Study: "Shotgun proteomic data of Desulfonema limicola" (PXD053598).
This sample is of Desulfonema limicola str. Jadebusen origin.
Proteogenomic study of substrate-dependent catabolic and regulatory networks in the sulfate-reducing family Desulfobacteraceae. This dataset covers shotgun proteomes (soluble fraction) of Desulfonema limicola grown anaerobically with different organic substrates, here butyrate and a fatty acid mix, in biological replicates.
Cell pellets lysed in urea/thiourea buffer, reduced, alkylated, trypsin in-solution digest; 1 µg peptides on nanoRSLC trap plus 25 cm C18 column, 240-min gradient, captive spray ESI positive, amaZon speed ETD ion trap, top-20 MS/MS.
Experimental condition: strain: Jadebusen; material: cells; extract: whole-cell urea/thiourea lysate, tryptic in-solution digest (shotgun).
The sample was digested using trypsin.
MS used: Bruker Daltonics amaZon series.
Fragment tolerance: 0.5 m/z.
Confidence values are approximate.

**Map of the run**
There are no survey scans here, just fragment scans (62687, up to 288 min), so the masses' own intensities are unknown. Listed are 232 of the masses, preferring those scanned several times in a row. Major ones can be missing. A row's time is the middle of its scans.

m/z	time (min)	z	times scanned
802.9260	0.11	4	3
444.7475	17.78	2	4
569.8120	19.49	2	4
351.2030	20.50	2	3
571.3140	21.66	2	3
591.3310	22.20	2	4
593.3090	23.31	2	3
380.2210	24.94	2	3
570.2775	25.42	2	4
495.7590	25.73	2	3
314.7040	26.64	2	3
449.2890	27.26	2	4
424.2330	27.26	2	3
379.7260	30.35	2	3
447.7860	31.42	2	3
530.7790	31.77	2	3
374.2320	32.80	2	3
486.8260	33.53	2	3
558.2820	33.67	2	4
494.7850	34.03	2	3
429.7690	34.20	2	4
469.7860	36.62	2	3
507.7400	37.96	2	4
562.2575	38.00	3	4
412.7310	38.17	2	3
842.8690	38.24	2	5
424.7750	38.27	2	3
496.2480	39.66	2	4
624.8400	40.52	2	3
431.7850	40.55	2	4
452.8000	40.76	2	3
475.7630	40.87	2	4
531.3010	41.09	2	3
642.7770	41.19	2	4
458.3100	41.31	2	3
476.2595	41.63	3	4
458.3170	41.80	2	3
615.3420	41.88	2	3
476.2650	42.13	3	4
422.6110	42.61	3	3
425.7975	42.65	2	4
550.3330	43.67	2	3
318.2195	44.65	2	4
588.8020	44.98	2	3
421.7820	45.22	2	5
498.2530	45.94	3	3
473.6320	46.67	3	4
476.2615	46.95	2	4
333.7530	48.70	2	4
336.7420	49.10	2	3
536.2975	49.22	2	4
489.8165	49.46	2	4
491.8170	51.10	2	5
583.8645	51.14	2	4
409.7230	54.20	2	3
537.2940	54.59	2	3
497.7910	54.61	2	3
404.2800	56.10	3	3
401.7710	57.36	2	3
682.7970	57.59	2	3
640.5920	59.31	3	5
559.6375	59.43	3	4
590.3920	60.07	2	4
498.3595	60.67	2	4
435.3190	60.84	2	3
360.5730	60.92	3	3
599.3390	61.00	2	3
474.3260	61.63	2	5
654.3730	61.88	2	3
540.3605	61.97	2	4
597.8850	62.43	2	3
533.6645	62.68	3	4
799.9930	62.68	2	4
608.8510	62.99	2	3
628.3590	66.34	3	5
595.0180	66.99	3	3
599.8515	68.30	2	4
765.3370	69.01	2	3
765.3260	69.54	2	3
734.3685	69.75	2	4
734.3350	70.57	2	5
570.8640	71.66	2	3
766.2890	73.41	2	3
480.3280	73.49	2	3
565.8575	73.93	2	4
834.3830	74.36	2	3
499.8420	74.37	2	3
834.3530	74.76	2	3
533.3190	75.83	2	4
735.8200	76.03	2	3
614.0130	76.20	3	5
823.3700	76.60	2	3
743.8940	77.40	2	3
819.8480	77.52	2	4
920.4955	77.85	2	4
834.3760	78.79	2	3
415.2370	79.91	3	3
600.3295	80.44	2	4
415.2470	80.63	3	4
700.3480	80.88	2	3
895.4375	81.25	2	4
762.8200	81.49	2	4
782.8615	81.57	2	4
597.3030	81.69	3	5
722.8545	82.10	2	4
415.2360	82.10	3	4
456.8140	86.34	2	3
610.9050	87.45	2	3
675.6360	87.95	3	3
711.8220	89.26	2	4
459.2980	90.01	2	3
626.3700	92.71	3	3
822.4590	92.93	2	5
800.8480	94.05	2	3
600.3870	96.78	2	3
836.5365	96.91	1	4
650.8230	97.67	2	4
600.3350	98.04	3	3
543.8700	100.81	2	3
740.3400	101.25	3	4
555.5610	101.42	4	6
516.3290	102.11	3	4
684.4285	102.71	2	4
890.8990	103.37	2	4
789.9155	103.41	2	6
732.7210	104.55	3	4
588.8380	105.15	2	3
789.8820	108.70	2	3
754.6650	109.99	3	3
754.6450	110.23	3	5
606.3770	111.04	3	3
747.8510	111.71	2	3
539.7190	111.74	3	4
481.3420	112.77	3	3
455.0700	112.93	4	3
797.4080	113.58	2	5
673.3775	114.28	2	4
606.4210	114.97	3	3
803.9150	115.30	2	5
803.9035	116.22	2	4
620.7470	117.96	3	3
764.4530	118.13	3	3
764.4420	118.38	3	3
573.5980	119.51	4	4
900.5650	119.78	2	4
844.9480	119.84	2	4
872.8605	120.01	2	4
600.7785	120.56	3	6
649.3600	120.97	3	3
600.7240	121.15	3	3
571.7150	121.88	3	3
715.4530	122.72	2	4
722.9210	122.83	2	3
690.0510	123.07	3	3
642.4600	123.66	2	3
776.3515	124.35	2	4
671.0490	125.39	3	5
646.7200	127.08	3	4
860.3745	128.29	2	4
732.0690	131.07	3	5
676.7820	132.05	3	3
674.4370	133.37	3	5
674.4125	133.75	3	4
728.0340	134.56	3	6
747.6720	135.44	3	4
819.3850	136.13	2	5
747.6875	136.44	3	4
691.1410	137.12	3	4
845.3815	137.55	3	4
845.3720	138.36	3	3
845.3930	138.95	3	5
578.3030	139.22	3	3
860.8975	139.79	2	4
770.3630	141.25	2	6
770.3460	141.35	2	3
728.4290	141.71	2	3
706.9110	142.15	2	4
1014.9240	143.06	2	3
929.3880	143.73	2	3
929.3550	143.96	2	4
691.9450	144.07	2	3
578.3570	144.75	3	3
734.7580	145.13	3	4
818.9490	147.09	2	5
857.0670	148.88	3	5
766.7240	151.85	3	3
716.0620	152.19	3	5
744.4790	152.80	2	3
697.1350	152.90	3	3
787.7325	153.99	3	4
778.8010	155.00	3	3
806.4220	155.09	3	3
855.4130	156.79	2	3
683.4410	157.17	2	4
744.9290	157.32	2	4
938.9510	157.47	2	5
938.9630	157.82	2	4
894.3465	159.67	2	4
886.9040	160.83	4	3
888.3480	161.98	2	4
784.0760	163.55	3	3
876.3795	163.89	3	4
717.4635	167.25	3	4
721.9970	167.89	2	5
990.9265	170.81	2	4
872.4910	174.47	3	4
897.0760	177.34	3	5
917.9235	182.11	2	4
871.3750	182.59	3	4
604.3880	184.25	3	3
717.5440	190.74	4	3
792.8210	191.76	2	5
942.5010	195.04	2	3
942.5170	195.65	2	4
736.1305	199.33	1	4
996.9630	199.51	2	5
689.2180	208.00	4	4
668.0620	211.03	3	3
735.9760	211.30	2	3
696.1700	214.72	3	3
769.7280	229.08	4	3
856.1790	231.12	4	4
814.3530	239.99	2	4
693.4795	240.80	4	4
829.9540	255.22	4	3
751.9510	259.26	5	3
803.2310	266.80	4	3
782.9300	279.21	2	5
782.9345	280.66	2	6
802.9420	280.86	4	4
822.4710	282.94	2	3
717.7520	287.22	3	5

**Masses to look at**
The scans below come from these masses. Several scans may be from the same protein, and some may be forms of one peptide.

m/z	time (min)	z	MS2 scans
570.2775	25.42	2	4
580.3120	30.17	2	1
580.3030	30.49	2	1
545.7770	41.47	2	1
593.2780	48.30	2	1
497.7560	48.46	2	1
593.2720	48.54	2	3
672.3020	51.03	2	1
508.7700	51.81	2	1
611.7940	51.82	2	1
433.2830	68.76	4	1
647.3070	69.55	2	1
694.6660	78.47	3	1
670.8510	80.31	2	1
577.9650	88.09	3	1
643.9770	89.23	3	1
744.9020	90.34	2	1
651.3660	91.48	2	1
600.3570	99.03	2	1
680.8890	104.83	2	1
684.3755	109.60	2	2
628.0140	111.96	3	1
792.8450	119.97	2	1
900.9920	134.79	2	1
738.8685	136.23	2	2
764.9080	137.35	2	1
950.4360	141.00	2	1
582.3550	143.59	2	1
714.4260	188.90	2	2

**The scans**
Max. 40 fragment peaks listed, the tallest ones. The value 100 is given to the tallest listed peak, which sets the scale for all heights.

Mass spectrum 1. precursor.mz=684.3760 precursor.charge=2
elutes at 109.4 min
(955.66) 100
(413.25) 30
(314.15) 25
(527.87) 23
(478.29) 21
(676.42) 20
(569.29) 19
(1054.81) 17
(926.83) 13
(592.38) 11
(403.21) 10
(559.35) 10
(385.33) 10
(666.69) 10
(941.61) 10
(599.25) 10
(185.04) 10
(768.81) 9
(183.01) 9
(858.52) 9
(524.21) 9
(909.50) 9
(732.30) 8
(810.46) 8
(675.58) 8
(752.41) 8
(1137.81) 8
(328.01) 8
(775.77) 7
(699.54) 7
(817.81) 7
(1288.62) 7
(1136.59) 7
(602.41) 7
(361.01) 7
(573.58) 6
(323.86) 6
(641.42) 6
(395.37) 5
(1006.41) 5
What each peak is: y_5 at 573.58, y_8 +VGE at 858.52, y_9 +P at 955.66, y_9^2+ at 478.29, y_10 +V at 1054.81, y_10^2+ at 527.87, y_11^2+ +E at 592.38, b_2 +IA at 185.04, b_3 +E at 314.15, b_4 +V at 413.25, b_11 at 1136.59, b_4-H2O at 395.37, a_4 at 385.33, precursor-H2O^2+ at 675.58
Interpretation: IAEVPVGEEVLGR
Confidence: 0.99

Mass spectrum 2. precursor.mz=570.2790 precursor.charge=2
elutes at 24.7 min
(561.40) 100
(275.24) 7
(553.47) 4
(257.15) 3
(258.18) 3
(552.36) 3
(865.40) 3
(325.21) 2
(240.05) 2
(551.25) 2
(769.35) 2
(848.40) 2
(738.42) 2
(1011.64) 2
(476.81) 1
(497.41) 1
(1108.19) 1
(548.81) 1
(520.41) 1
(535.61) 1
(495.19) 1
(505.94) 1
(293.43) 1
What each peak is: y_2 +KK at 275.24, y_4 +YD at 553.47, b_7 at 865.40, y_2-H2O at 257.15, b_7-NH3 at 848.40, precursor-H2O^2+ at 561.40
Interpretation: EQITDYDKK
Confidence: 0.99

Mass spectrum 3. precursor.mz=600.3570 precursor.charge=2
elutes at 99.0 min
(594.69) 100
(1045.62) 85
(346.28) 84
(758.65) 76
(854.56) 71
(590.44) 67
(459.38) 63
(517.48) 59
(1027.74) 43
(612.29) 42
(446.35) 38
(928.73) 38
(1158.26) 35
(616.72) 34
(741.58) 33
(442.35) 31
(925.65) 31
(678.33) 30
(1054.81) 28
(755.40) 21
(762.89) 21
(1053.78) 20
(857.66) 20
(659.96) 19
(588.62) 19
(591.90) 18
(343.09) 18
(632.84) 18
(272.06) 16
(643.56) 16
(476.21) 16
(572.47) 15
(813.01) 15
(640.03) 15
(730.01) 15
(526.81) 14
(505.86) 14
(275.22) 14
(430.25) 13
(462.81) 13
What each peak is: y_2 +QK at 275.22, y_3 +A at 346.28, y_4 +L at 459.38, y_5 +I at 572.47, y_6 +A at 643.56, y_7 +D at 758.65, y_8 +V at 857.66, y_9 +A at 928.73, y_10 +V at 1027.74, b_5 at 442.35, b_8 +DAI at 741.58, b_9 +L at 854.56, b_10 +A at 925.65, b_11 +Q at 1053.78
Interpretation: TAVAVDAILAQK
Confidence: 0.99

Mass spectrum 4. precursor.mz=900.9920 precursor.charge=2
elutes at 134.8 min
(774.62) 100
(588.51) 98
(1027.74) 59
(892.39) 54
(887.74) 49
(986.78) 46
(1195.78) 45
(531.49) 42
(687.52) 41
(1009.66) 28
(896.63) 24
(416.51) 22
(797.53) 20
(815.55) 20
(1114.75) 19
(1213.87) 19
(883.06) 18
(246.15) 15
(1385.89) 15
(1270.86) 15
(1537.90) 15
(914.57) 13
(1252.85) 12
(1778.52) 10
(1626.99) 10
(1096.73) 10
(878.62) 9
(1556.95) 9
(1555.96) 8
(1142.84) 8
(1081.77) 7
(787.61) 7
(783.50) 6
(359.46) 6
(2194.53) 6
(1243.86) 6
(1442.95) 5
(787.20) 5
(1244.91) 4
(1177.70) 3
What each peak is: y_2 +AR at 246.15, y_3 +I at 359.46, y_4 +G at 416.51, y_5 +D at 531.49, y_6 +G at 588.51, y_7 +V at 687.52, y_8 +S at 774.62, y_9 +L at 887.74, y_10 +V at 986.78, y_12 +GV at 1142.84, y_13 +T at 1243.86, y_16^2+ +LSE at 787.20, b_8 at 815.55, b_9 +V at 914.57, b_10 +L at 1027.74, b_11 +S at 1114.75, b_12 +V at 1213.87, b_13 +G at 1270.86, b_14 +D at 1385.89, b_16 +GI at 1555.96, b_17 +A at 1626.99, b_8-H2O at 797.53, b_9-H2O at 896.63, b_10-H2O at 1009.66, b_11-H2O at 1096.73, b_12-H2O at 1195.78, b_13-H2O at 1252.85, b_16-H2O at 1537.90, a_8 at 787.61, precursor-H2O^2+ at 892.39, y_13 13C at 1244.91, b_16 13C at 1556.95
Interpretation: VELSETGVVLSVGDGIAR
Confidence: 0.99

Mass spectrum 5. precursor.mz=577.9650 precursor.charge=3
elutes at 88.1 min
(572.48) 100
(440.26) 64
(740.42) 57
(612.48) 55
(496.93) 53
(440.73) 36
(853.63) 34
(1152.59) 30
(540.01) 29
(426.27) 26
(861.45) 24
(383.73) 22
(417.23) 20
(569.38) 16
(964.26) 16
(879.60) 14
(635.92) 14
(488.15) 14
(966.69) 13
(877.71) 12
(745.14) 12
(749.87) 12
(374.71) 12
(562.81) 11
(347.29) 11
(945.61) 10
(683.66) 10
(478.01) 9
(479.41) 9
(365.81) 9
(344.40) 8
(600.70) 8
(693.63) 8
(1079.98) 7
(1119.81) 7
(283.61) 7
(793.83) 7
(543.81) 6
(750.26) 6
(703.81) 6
What each peak is: y_3 +LSK at 347.29, y_6 +YDD at 740.42, y_7 +I at 853.63, y_8 +I at 966.69, y_12^3+ at 478.01, y_13^2+ +G at 745.14, y_14^3+ +K at 540.01, b_5^2+ at 283.61, b_7^2+ +SL at 383.73, b_8 +I at 879.60, b_8^2+ at 440.26, b_9^2+ +I at 496.93, b_11^2+ +YD at 635.92, b_12^2+ +D at 693.63, b_13^2+ +L at 749.87, b_14^2+ +S at 793.83, b_7-H2O^2+ at 374.71, b_10-H2O^2+ at 569.38
Interpretation: DKGQHSLIIYDDLSK
Confidence: 0.99

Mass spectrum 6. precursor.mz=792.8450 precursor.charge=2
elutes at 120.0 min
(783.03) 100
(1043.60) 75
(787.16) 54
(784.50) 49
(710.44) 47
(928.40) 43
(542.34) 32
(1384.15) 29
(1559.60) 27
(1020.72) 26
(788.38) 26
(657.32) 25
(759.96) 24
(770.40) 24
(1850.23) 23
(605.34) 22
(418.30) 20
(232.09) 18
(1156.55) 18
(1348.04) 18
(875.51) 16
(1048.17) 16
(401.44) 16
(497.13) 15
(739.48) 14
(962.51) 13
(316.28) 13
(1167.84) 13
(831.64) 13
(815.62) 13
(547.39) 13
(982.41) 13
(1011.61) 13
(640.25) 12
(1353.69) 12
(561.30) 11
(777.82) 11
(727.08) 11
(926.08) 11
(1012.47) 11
What each peak is: y_2 +GR at 232.09, y_4 +DA at 418.30, y_5 +E at 547.39, y_6 +Y at 710.44, y_8 +MS at 928.40, y_9 +D at 1043.60, y_10 +L at 1156.55, b_3 +LSD at 316.28, b_5 +LL at 542.34, b_6 +D at 657.32, b_8 +MS at 875.51, b_12 at 1353.69, b_7-H2O at 770.40, a_4 or y_4-NH3 at 401.44
Interpretation: LSDLLDMSYEDAGR
Confidence: 0.99

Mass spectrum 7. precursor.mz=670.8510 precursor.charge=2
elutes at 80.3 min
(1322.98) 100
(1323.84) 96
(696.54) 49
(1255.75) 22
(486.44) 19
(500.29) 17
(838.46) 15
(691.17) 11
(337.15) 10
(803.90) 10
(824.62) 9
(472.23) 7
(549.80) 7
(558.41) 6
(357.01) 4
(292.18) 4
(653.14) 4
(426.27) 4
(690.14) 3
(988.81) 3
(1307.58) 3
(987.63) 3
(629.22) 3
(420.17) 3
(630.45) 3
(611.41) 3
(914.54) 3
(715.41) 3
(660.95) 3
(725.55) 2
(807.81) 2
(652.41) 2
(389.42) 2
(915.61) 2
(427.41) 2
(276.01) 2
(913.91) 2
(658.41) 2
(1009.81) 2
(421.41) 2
What each peak is: y_3 +LEK at 389.42, y_4 +P at 486.44, y_6 +PL at 696.54, y_7 +Q at 824.62, y_8 +Y at 987.63, y_9^2+ +Q at 558.41, b_3-NH3 at 337.15, b_4-NH3 at 500.29, b_6-NH3 at 725.55, b_7-NH3 at 838.46
Interpretation: QPQYQPLPLEK
Confidence: 0.98

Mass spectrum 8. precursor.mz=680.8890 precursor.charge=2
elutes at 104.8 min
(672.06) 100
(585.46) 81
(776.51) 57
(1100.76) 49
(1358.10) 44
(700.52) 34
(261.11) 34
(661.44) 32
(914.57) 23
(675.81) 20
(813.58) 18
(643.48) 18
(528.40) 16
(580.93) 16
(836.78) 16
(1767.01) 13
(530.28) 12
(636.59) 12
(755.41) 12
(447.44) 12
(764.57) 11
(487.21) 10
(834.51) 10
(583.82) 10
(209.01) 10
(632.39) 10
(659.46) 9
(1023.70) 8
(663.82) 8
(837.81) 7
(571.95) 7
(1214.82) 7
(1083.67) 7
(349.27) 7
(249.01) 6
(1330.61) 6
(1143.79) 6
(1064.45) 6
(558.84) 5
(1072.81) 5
What each peak is: y_2 +NK at 261.11, y_5 +PGI at 528.40, y_6 +G at 585.46, y_7 +D at 700.52, y_8 +I at 813.58, y_9 +T at 914.57, y_11^2+ +FV at 580.93, b_4 at 447.44, b_6 +TI at 661.44, b_7 +D at 776.51, b_11 at 1100.76, b_12 +N at 1214.82, y_11-NH3 at 1143.79, y_11-H2O^2+ at 571.95, b_5-H2O at 530.28, b_6-H2O at 643.48, b_11-NH3 at 1083.67, a_11 at 1072.81, precursor-H2O^2+ at 672.06
Interpretation: VTFVTIDGPGINK
Confidence: 0.99

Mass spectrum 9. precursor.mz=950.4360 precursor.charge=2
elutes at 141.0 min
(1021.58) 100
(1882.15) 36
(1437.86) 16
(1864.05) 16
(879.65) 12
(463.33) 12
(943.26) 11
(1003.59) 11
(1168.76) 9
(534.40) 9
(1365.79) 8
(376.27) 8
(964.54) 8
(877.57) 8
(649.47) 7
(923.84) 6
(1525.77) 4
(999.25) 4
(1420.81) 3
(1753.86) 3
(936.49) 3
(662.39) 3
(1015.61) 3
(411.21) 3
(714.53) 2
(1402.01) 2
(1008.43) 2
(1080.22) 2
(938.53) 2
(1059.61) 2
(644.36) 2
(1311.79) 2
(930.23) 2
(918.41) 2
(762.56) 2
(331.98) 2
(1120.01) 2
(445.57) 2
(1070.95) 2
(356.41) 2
What each peak is: y_3 +TQK at 376.27, y_4 +S at 463.33, y_5 +A at 534.40, y_6 +D at 649.47, y_7 +L at 762.56, y_8 +D at 877.57, y_9 +S at 964.54, y_10 +G at 1021.58, y_11 +F at 1168.76, b_8 at 879.65, b_9 +G at 936.49, b_14 at 1437.86, b_17 +STQ at 1753.86, y_10-H2O at 1003.59, b_6-NH3 at 644.36, b_7-H2O at 714.53, b_14-NH3 at 1420.81
Interpretation: ELEAFAAFGSDLDASTQK
Confidence: 0.99

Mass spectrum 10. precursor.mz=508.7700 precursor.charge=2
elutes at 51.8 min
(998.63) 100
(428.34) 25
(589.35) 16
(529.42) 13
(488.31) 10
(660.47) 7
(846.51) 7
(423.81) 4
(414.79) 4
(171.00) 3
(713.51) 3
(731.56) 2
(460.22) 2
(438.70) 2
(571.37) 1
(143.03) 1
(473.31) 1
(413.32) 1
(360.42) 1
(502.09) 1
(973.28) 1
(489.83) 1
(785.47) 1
What each peak is: y_4 at 428.34, y_5 +T at 529.42, y_6 +M at 660.47, y_8 +DA at 846.51, y_8^2+ at 423.81, b_2 +AV at 171.00, b_5 +DAM at 488.31, b_6 +T at 589.35, b_8 +PV at 785.47, y_7-H2O at 713.51, y_8-H2O^2+ at 414.79, b_6-H2O at 571.37
Interpretation: AVDAMTPVGR
Confidence: 0.99

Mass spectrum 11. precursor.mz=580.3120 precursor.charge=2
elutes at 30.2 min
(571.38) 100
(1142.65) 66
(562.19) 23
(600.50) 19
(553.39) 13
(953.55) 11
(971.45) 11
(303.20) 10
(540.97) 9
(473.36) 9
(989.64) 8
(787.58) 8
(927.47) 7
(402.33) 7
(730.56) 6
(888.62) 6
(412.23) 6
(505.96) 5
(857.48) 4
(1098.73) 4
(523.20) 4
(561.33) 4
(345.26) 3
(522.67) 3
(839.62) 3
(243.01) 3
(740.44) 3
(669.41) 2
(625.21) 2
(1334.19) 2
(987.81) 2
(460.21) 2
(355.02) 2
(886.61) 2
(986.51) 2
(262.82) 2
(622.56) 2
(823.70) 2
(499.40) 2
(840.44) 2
What each peak is: y_2 +QR at 303.20, y_3 +V at 402.33, y_4 +A at 473.36, y_7 +GEQ at 787.58, y_8 +T at 888.62, y_9 +T at 989.64, b_9 at 857.48, y_9-H2O at 971.45, b_5-H2O at 412.23, b_7-H2O at 669.41, b_8-H2O at 740.44, b_9-H2O at 839.62, a_4 at 345.26, precursor-H2O^2+ at 571.38
Interpretation: LGTTGEQAVQR
Confidence: 0.99

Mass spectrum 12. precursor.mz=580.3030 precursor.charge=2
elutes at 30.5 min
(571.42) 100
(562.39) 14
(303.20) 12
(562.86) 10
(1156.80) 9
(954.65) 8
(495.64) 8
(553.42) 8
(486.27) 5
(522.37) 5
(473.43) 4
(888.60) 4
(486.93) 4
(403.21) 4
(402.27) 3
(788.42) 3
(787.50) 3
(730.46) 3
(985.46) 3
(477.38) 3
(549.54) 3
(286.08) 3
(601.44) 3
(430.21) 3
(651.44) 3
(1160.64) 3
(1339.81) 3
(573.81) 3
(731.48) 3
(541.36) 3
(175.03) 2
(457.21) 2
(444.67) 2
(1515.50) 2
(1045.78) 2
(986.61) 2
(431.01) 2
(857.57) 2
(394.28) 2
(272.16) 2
Same precursor as scan 11 and at about the same time. The peaks in common include scan 11's b_9, y_2, y_3, y_4, y_7 and y_8.
What each peak is: y_2 +QR at 303.20, y_3 +V at 402.27, y_4 +A at 473.43, y_5 +Q at 601.44, y_7 +GE at 787.50, y_7^2+ at 394.28, y_8 +T at 888.60, b_3 +LGT at 272.16, b_5 +TG at 430.21, b_9 at 857.57, b_10 +Q at 985.46, y_9-H2O^2+ at 486.27, b_6-H2O at 541.36, precursor-H2O^2+ at 571.42, b_10 13C at 986.61
Interpretation: LGTTGEQAVQR
Confidence: 0.99

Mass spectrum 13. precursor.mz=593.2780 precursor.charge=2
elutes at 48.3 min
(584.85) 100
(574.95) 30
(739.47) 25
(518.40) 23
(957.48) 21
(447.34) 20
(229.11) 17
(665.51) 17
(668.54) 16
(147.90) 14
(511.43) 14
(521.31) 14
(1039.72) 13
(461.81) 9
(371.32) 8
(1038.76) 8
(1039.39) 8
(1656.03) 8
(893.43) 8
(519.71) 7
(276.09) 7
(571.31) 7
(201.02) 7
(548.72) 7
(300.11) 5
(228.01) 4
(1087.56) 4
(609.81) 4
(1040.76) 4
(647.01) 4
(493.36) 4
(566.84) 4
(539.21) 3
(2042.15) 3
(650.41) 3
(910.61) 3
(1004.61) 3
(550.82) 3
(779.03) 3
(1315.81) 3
What each peak is: y_1 +E at 147.90, y_2 +K at 276.09, y_4 +GN at 447.34, y_5 +A at 518.40, y_6 +F at 665.51, y_8 +EY at 957.48, b_2 +VE at 229.11, b_4 +EY at 521.31, b_5 +F at 668.54, b_6 +A at 739.47, b_8 +GN at 910.61, b_9 +K at 1038.76, b_5-H2O at 650.41, b_8-NH3 at 893.43, a_2 at 201.02, a_4 at 493.36
Interpretation: VEEYFAGNKE
Confidence: 0.99

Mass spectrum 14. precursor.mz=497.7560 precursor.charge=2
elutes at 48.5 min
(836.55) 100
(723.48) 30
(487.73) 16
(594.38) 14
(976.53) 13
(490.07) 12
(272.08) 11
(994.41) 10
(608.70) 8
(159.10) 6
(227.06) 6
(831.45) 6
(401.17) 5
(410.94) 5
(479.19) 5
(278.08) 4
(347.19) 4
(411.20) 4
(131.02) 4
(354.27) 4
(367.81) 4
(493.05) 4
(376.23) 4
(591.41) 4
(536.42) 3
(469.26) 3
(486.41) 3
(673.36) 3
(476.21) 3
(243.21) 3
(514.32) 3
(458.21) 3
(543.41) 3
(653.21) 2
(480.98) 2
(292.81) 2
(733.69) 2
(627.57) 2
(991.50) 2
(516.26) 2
What each peak is: y_4 at 479.19, y_5 +D at 594.38, y_6 +E at 723.48, y_7 +I at 836.55, b_2 +SA at 159.10, b_3 +I at 272.08, b_4 +E at 401.17, b_5 +D at 516.26, y_3-H2O at 347.19, b_8-NH3 at 831.45, a_2 at 131.02
Interpretation: SAIEDNFAK
Confidence: 0.95

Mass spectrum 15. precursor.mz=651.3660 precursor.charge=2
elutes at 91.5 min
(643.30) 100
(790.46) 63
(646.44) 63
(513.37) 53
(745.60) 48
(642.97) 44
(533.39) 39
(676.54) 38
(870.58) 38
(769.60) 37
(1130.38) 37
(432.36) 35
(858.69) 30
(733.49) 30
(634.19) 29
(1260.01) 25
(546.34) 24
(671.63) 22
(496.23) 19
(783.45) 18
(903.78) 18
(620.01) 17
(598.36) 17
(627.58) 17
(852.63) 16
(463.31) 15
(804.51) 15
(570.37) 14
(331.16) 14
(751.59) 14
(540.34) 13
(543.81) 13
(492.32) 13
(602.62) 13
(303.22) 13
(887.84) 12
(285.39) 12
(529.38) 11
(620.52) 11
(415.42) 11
What each peak is: y_3 +EQR at 432.36, y_4 +T at 533.39, y_5 +I at 646.44, y_6 +V at 745.60, y_7 +L at 858.69, b_3 +SEN at 331.16, b_7 at 769.60, b_8 +T at 870.58, y_2-H2O at 285.39, b_5-NH3 at 540.34, b_7-H2O at 751.59, b_8-H2O at 852.63, a_5 at 529.38, a_3 or y_2 at 303.22, precursor-NH3^2+ at 643.30
Interpretation: SENILVITEQR
Confidence: 0.99

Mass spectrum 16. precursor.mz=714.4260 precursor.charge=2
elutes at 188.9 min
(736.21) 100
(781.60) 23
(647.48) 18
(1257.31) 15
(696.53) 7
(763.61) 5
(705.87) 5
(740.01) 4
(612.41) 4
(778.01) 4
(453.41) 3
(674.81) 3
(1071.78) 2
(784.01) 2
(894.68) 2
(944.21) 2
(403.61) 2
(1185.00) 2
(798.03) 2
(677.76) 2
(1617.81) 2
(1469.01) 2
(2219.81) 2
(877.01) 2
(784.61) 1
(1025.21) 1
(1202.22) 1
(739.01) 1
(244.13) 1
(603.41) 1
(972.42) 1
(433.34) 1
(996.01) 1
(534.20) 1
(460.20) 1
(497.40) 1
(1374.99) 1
What each peak is: y_7 at 781.60, y_11^2+ at 612.41, b_4 at 433.34, b_6 +TL at 647.48, b_10 at 1071.78, y_7-H2O at 763.61
Interpretation: GFLDTLPLDVLPK
Confidence: 0.99

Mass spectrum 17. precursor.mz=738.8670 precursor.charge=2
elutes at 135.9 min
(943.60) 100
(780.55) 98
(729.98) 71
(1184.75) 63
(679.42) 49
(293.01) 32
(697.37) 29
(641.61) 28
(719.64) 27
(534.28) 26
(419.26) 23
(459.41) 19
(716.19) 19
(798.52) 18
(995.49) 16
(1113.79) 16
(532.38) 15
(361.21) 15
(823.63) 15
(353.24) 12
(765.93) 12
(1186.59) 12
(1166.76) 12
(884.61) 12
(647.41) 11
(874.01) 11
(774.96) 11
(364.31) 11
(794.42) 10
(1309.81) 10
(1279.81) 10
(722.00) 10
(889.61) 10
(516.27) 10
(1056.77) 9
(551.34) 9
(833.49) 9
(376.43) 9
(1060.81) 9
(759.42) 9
What each peak is: y_3 +EDR at 419.26, y_4 +L at 532.38, y_5 +F at 679.42, y_6 +T at 780.55, y_7 +Y at 943.60, y_8 +L at 1056.77, y_9 +G at 1113.79, y_10 +A at 1184.75, b_2 +YE at 293.01, b_3 +A at 364.31, b_5 +GL at 534.28, b_6 +Y at 697.37, b_7 +T at 798.52, y_10-H2O at 1166.76, b_5-H2O at 516.27, precursor-H2O^2+ at 729.98
Interpretation: YEAGLYTFLEDR
Confidence: 0.99

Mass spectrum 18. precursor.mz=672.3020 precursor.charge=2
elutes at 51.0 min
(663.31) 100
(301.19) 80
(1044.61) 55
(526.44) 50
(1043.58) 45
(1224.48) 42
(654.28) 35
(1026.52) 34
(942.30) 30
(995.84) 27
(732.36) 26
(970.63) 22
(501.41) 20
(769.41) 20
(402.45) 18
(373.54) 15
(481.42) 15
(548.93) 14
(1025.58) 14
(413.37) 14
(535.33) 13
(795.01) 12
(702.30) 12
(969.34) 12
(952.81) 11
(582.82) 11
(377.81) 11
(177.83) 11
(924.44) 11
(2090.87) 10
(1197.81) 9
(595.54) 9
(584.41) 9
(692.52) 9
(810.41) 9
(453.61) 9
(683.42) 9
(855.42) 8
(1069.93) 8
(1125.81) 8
What each peak is: y_3 +PGK at 301.19, y_4 +T at 402.45, y_8 at 855.42, y_9 +D at 970.63, y_10 +V at 1069.93, y_10^2+ at 535.33, b_6 at 732.36, b_8 +PI at 942.30, b_9 +T at 1043.58, b_11 +PG at 1197.81, y_6-NH3 at 595.54, y_10-H2O^2+ at 526.44, b_8-H2O at 924.44, b_9-H2O at 1025.58, b_9-NH3 at 1026.52, precursor-H2O^2+ at 663.31
Interpretation: C[+57.0215]NVDENPITPGK
Confidence: 0.98

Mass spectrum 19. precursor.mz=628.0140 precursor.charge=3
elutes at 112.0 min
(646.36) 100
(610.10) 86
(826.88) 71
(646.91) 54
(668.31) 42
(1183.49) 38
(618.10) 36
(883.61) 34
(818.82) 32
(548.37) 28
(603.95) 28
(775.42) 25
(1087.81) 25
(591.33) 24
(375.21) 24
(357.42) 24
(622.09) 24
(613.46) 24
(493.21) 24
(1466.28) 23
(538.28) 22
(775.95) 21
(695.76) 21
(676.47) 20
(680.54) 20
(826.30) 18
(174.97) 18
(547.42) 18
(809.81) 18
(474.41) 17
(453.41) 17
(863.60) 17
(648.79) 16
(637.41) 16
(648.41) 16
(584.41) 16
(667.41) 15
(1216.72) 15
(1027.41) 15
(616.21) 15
What each peak is: y_1 +R at 174.97, y_6 at 676.47, y_12 at 1216.72, b_12^2+ at 603.95, b_13^2+ +E at 668.31, b_15^2+ +DV at 775.42, b_16^2+ +S at 818.82, b_6-H2O at 648.41, b_11-H2O^2+ at 538.28, b_9-H2O^2+ or b_4-NH3 at 453.41, y_5 or b_11^2+ at 547.42, precursor-H2O^3+ at 622.09
Interpretation: NQARPVGSLGILEDVSAR
Confidence: 0.90

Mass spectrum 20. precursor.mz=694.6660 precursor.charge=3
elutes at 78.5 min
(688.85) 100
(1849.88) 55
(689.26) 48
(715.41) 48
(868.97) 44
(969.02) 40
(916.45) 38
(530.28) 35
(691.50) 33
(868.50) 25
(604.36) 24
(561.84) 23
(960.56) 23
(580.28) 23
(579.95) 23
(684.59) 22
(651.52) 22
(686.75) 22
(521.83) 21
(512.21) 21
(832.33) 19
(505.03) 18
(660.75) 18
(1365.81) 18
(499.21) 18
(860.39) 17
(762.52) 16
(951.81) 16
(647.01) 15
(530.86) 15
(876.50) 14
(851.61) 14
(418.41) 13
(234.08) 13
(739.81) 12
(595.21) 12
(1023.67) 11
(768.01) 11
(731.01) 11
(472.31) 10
What each peak is: y_2 +SK at 234.08, y_4 +AI at 418.41, y_6 +DA at 604.36, y_7 +S at 691.50, y_8 +A at 762.52, y_9 +N at 876.50, y_10 +F at 1023.67, y_10^2+ at 512.21, y_11^2+ +V at 561.84, b_8 at 832.33, b_9 +Q at 960.56, b_10^2+ +V at 530.28, b_12^2+ +FN at 660.75, b_14^2+ +AS at 739.81, b_17^2+ +DAA at 868.50, y_5-NH3 at 472.31, b_14-H2O^2+ at 731.01, b_11-H2O^2+ or b_11-NH3^2+ at 595.21, precursor-H2O^3+ at 688.85
Interpretation: TGSHTYNAQVFNASDAAISK
Confidence: 0.99

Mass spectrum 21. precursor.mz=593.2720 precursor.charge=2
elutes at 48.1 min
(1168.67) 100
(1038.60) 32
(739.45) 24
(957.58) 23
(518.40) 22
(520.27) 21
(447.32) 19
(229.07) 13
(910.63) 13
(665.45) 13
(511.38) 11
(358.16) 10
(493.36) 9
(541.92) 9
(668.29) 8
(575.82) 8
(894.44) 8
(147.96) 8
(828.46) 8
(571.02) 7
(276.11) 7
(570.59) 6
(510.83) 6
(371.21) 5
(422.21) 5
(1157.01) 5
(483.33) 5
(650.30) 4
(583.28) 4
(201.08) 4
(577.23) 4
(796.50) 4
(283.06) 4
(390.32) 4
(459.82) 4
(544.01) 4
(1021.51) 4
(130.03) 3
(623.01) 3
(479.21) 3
Same precursor as scan 13 and at about the same time. Recurring here: scan 13's b_8, b_9, y_1, y_2, y_4, y_5, y_6 and y_8.
What each peak is: y_1 +E at 147.96, y_2 +K at 276.11, y_3 +N at 390.32, y_4 +G at 447.32, y_5 +A at 518.40, y_6 +F at 665.45, y_7 +Y at 828.46, y_8 +E at 957.58, y_8^2+ at 479.21, y_9^2+ +E at 544.01, b_2 +VE at 229.07, b_3 +E at 358.16, b_5 +YF at 668.29, b_6 +A at 739.45, b_7 +G at 796.50, b_8 +N at 910.63, b_9 +K at 1038.60, y_1-H2O at 130.03, b_5-H2O at 650.30, b_9-NH3 at 1021.51, a_2 at 201.08, a_4 at 493.36
Interpretation: VEEYFAGNKE
Confidence: 0.99

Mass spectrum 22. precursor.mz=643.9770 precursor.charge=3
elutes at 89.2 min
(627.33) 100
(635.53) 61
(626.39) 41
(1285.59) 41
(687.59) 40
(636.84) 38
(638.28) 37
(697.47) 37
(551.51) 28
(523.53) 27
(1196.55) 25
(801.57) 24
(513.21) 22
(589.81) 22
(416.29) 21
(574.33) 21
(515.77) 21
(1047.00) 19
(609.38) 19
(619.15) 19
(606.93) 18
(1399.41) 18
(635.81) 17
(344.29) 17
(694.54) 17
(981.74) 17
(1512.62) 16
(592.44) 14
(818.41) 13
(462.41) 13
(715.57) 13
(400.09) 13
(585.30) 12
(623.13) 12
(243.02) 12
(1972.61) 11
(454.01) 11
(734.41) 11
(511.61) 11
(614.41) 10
What each peak is: no assignments
Interpretation: not identified

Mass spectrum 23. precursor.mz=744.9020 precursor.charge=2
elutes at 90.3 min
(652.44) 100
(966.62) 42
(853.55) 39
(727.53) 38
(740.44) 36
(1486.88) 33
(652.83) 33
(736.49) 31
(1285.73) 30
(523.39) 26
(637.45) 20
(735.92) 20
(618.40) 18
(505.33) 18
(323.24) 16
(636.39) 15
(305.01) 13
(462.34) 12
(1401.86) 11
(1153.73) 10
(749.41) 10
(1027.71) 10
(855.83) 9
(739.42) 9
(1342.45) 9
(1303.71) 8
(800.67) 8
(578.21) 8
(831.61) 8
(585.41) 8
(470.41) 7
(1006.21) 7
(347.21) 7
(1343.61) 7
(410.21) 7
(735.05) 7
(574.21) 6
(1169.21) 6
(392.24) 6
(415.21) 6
Relative to scan 5, the neutral mass is about 243.08 Da lighter. Recurring here: that scan's y_3, y_6, y_7 and y_8. Shifted by that mass: scan 5's b_8 to 636.39 (b_6 here).
What each peak is: y_3 +LSK at 347.21, y_4 +D at 462.34, y_6 +YD at 740.44, y_7 +I at 853.55, y_8 +I at 966.62, y_11 +HSL at 1303.71, y_11^2+ at 652.44, b_3 +GQH at 323.24, b_4 +S at 410.21, b_5 +L at 523.39, b_6 +I at 636.39, b_7 +I at 749.41, b_9 +YD at 1027.71, b_4-H2O at 392.24, b_5-H2O at 505.33, b_6-H2O at 618.40, precursor-H2O^2+ at 735.92
Interpretation: GQHSLIIYDDLSK
Confidence: 0.99

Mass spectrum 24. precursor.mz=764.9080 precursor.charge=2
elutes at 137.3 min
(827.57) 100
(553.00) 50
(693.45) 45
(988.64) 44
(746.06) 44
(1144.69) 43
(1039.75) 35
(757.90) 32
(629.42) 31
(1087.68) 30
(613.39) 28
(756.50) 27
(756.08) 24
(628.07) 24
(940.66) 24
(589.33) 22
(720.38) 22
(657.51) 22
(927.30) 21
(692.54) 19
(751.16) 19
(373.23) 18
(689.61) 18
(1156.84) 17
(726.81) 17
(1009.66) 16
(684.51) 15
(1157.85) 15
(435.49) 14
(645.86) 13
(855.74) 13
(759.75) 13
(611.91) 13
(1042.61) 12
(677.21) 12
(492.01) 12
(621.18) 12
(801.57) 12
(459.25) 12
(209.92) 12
What each peak is: y_3 +PEK at 373.23, y_5 +HF at 657.51, y_7 +GI at 827.57, y_8 +I at 940.66, y_9 +F at 1087.68, y_10 +G at 1144.69, y_11^2+ +L at 629.42, b_6 at 589.33, b_10 at 1009.66, b_11 +F at 1156.84, b_7-H2O at 684.51, precursor-H2O^2+ at 756.08, b_11 13C at 1157.85
Interpretation: AAELGFIGIHFPEK
Confidence: 0.99

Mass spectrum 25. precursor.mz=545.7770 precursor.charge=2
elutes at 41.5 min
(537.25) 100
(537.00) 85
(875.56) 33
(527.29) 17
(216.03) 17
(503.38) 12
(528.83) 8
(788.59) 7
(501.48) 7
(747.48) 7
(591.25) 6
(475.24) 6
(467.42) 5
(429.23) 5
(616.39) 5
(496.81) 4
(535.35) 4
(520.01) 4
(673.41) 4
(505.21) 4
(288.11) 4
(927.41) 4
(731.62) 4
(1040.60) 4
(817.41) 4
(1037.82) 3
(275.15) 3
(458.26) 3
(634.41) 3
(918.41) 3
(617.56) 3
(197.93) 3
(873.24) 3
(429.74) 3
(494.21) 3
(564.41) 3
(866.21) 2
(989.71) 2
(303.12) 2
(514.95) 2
What each peak is: y_4 at 503.38, y_5 +L at 616.39, y_6 +D at 731.62, y_7 +G at 788.59, y_8 +S at 875.56, y_9 +N at 989.71, b_2 +TN at 216.03, b_3 +S at 303.12, b_5 +GD at 475.24, b_5-NH3 at 458.26, b_9-NH3 at 927.41, a_3 at 275.15, precursor-H2O^2+ at 537.25
Interpretation: TNSGDLENLK
Confidence: 0.99

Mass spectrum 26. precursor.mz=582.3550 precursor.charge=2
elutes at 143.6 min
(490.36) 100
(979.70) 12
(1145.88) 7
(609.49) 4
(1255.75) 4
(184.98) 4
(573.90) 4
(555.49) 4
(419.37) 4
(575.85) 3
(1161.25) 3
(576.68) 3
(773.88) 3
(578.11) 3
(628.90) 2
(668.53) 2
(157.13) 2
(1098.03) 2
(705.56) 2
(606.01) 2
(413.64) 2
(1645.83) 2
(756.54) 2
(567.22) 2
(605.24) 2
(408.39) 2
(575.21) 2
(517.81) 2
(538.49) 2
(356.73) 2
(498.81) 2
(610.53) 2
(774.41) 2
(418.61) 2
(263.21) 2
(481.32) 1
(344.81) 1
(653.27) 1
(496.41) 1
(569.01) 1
What each peak is: y_3 +FNK at 408.39, y_4 +F at 555.49, y_5 +I at 668.53, y_8 +PTL at 979.70, y_8^2+ at 490.36, b_5 at 496.41, b_6 +I at 609.49, b_7 +F at 756.54, a_2 at 157.13, b_6 13C at 610.53
Interpretation: AIPTLIFFNK
Confidence: 0.90

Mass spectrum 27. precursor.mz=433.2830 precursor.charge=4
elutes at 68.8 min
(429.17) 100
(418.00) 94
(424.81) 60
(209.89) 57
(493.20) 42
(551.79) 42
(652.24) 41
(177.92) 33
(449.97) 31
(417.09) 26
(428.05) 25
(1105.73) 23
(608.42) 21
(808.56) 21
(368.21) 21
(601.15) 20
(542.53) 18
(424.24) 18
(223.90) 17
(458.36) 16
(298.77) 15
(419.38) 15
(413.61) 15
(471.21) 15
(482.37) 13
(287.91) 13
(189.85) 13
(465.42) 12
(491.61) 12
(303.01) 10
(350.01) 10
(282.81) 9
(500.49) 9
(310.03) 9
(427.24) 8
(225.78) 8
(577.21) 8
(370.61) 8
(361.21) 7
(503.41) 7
What each peak is: no assignments
Interpretation: no confident match

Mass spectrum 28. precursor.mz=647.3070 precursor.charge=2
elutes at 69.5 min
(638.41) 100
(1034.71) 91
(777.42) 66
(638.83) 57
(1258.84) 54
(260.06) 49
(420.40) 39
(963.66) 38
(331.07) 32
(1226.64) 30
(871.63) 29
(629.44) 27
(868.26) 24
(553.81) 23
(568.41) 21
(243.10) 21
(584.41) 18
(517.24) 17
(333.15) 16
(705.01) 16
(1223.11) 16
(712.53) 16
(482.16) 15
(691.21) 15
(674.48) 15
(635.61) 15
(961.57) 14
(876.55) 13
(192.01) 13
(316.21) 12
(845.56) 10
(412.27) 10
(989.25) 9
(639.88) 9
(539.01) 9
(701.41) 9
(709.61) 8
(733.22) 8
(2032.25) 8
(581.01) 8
What each peak is: y_3 +SVK at 333.15, y_4 +S at 420.40, y_7 +EDI at 777.42, y_8 +V at 876.55, y_9 +S at 963.66, y_9^2+ at 482.16, y_10 +A at 1034.71, b_2 +MQ at 260.06, b_3 +A at 331.07, b_5 +SV at 517.24, b_9 at 961.57, y_3-NH3 at 316.21, b_2-NH3 at 243.10, b_6-NH3 at 629.44, precursor-H2O^2+ at 638.41
Interpretation: MQASVEDISSVK
Confidence: 0.99

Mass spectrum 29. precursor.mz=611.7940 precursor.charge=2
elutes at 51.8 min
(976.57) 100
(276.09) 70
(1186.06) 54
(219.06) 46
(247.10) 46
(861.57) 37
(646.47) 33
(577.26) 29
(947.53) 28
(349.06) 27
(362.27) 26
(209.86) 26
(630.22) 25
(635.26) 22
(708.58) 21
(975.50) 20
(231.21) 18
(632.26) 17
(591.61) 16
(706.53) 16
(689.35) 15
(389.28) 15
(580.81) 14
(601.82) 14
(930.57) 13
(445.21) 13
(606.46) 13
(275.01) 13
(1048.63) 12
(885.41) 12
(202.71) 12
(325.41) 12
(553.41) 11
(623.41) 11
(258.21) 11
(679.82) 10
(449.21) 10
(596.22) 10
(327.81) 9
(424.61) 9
What each peak is: y_2 +TR at 276.09, y_3 +L at 389.28, y_5 +EQ at 646.47, y_7 +SQ at 861.57, y_8 +D at 976.57, b_2 +FV at 247.10, b_3 +D at 362.27, b_4 +S at 449.21, b_5 +Q at 577.26, b_6 +E at 706.53, b_8 +QL at 947.53, b_9 +T at 1048.63, y_2-H2O at 258.21, b_6-NH3 at 689.35, b_8-NH3 at 930.57, a_2 at 219.06
Interpretation: FVDSQEQLTR
Confidence: 0.99

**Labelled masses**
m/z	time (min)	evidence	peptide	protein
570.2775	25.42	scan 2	EQITDYDKK	atpA
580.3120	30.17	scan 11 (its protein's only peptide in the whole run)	LGTTGEQAVQR	glnH (rests on one peptide)
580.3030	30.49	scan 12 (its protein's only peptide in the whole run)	LGTTGEQAVQR	glnH (rests on one peptide)
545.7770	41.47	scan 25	TNSGDLENLK	tig
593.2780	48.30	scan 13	VEEYFAGNKE	Uncharacterized protein (A0A975GH24)
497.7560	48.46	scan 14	SAIEDNFAK	Uncharacterized protein (A0A975GH24)
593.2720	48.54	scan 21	VEEYFAGNKE	Uncharacterized protein (A0A975GH24)
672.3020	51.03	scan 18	C[+57.0215]NVDENPITPGK	trxA2
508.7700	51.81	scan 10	AVDAMTPVGR	atpA
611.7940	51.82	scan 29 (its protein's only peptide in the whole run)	FVDSQEQLTR	Uncharacterized protein (A0A975B9X1) (rests on one peptide)
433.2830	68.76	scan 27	unlabelled	-
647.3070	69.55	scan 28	MQASVEDISSVK	tig
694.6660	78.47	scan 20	TGSHTYNAQVFNASDAAISK	Cell adhesion related domain (CARDB)-containing protein (A0A975B394)
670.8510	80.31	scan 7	QPQYQPLPLEK	atpA
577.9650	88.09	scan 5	DKGQHSLIIYDDLSK	atpA
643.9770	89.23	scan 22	unlabelled	-
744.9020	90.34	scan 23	GQHSLIIYDDLSK	atpA
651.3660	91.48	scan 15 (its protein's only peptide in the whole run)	SENILVITEQR	etfA3 (rests on one peptide)
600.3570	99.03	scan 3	TAVAVDAILAQK	atpA
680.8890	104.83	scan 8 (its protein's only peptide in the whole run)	VTFVTIDGPGINK	TRAP transporter, receptor protein (A0A975B666) (rests on one peptide)
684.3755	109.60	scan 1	IAEVPVGEEVLGR	atpA
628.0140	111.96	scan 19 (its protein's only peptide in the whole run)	NQARPVGSLGILEDVSAR	cobT (rests on one peptide)
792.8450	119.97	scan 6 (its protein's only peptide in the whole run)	LSDLLDMSYEDAGR	UPF0251 protein dnl_45030 (A0A975GI45) (rests on one peptide)
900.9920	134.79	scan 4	VELSETGVVLSVGDGIAR	atpA
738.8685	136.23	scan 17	YEAGLYTFLEDR	atpA
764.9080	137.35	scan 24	AAELGFIGIHFPEK	acdA1
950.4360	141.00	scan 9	ELEAFAAFGSDLDASTQK	atpA
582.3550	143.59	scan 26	AIPTLIFFNK	trxA2
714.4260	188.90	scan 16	GFLDTLPLDVLPK	atpA

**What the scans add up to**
- Scans 1, 2, 3, 4, 5, 7, 9, 10, 16, 17 and 23: 11 peptides of ATP synthase subunit alpha (atpA, A0A975GEX2). These scans cover residues 14-40, 94-106, 152-161, 176-187, 251-265, 391-408, 422-432 and 443-467 of its 505 residues.
- Scans 13, 14 and 21: 2 peptides of Uncharacterized protein (dnl_32720, A0A975GH24). These scans cover residues 70-88 of its 88 residues.
- Scans 18 and 26: 2 peptides of Thioredoxin (trxA2, A0A975B541). These scans cover residues 59-70 and 75-84 of its 114 residues.
- Scans 25 and 28: 2 peptides of Trigger factor (tig, A0A975BEP6). These scans cover residues 1-12 and 399-408 of its 441 residues.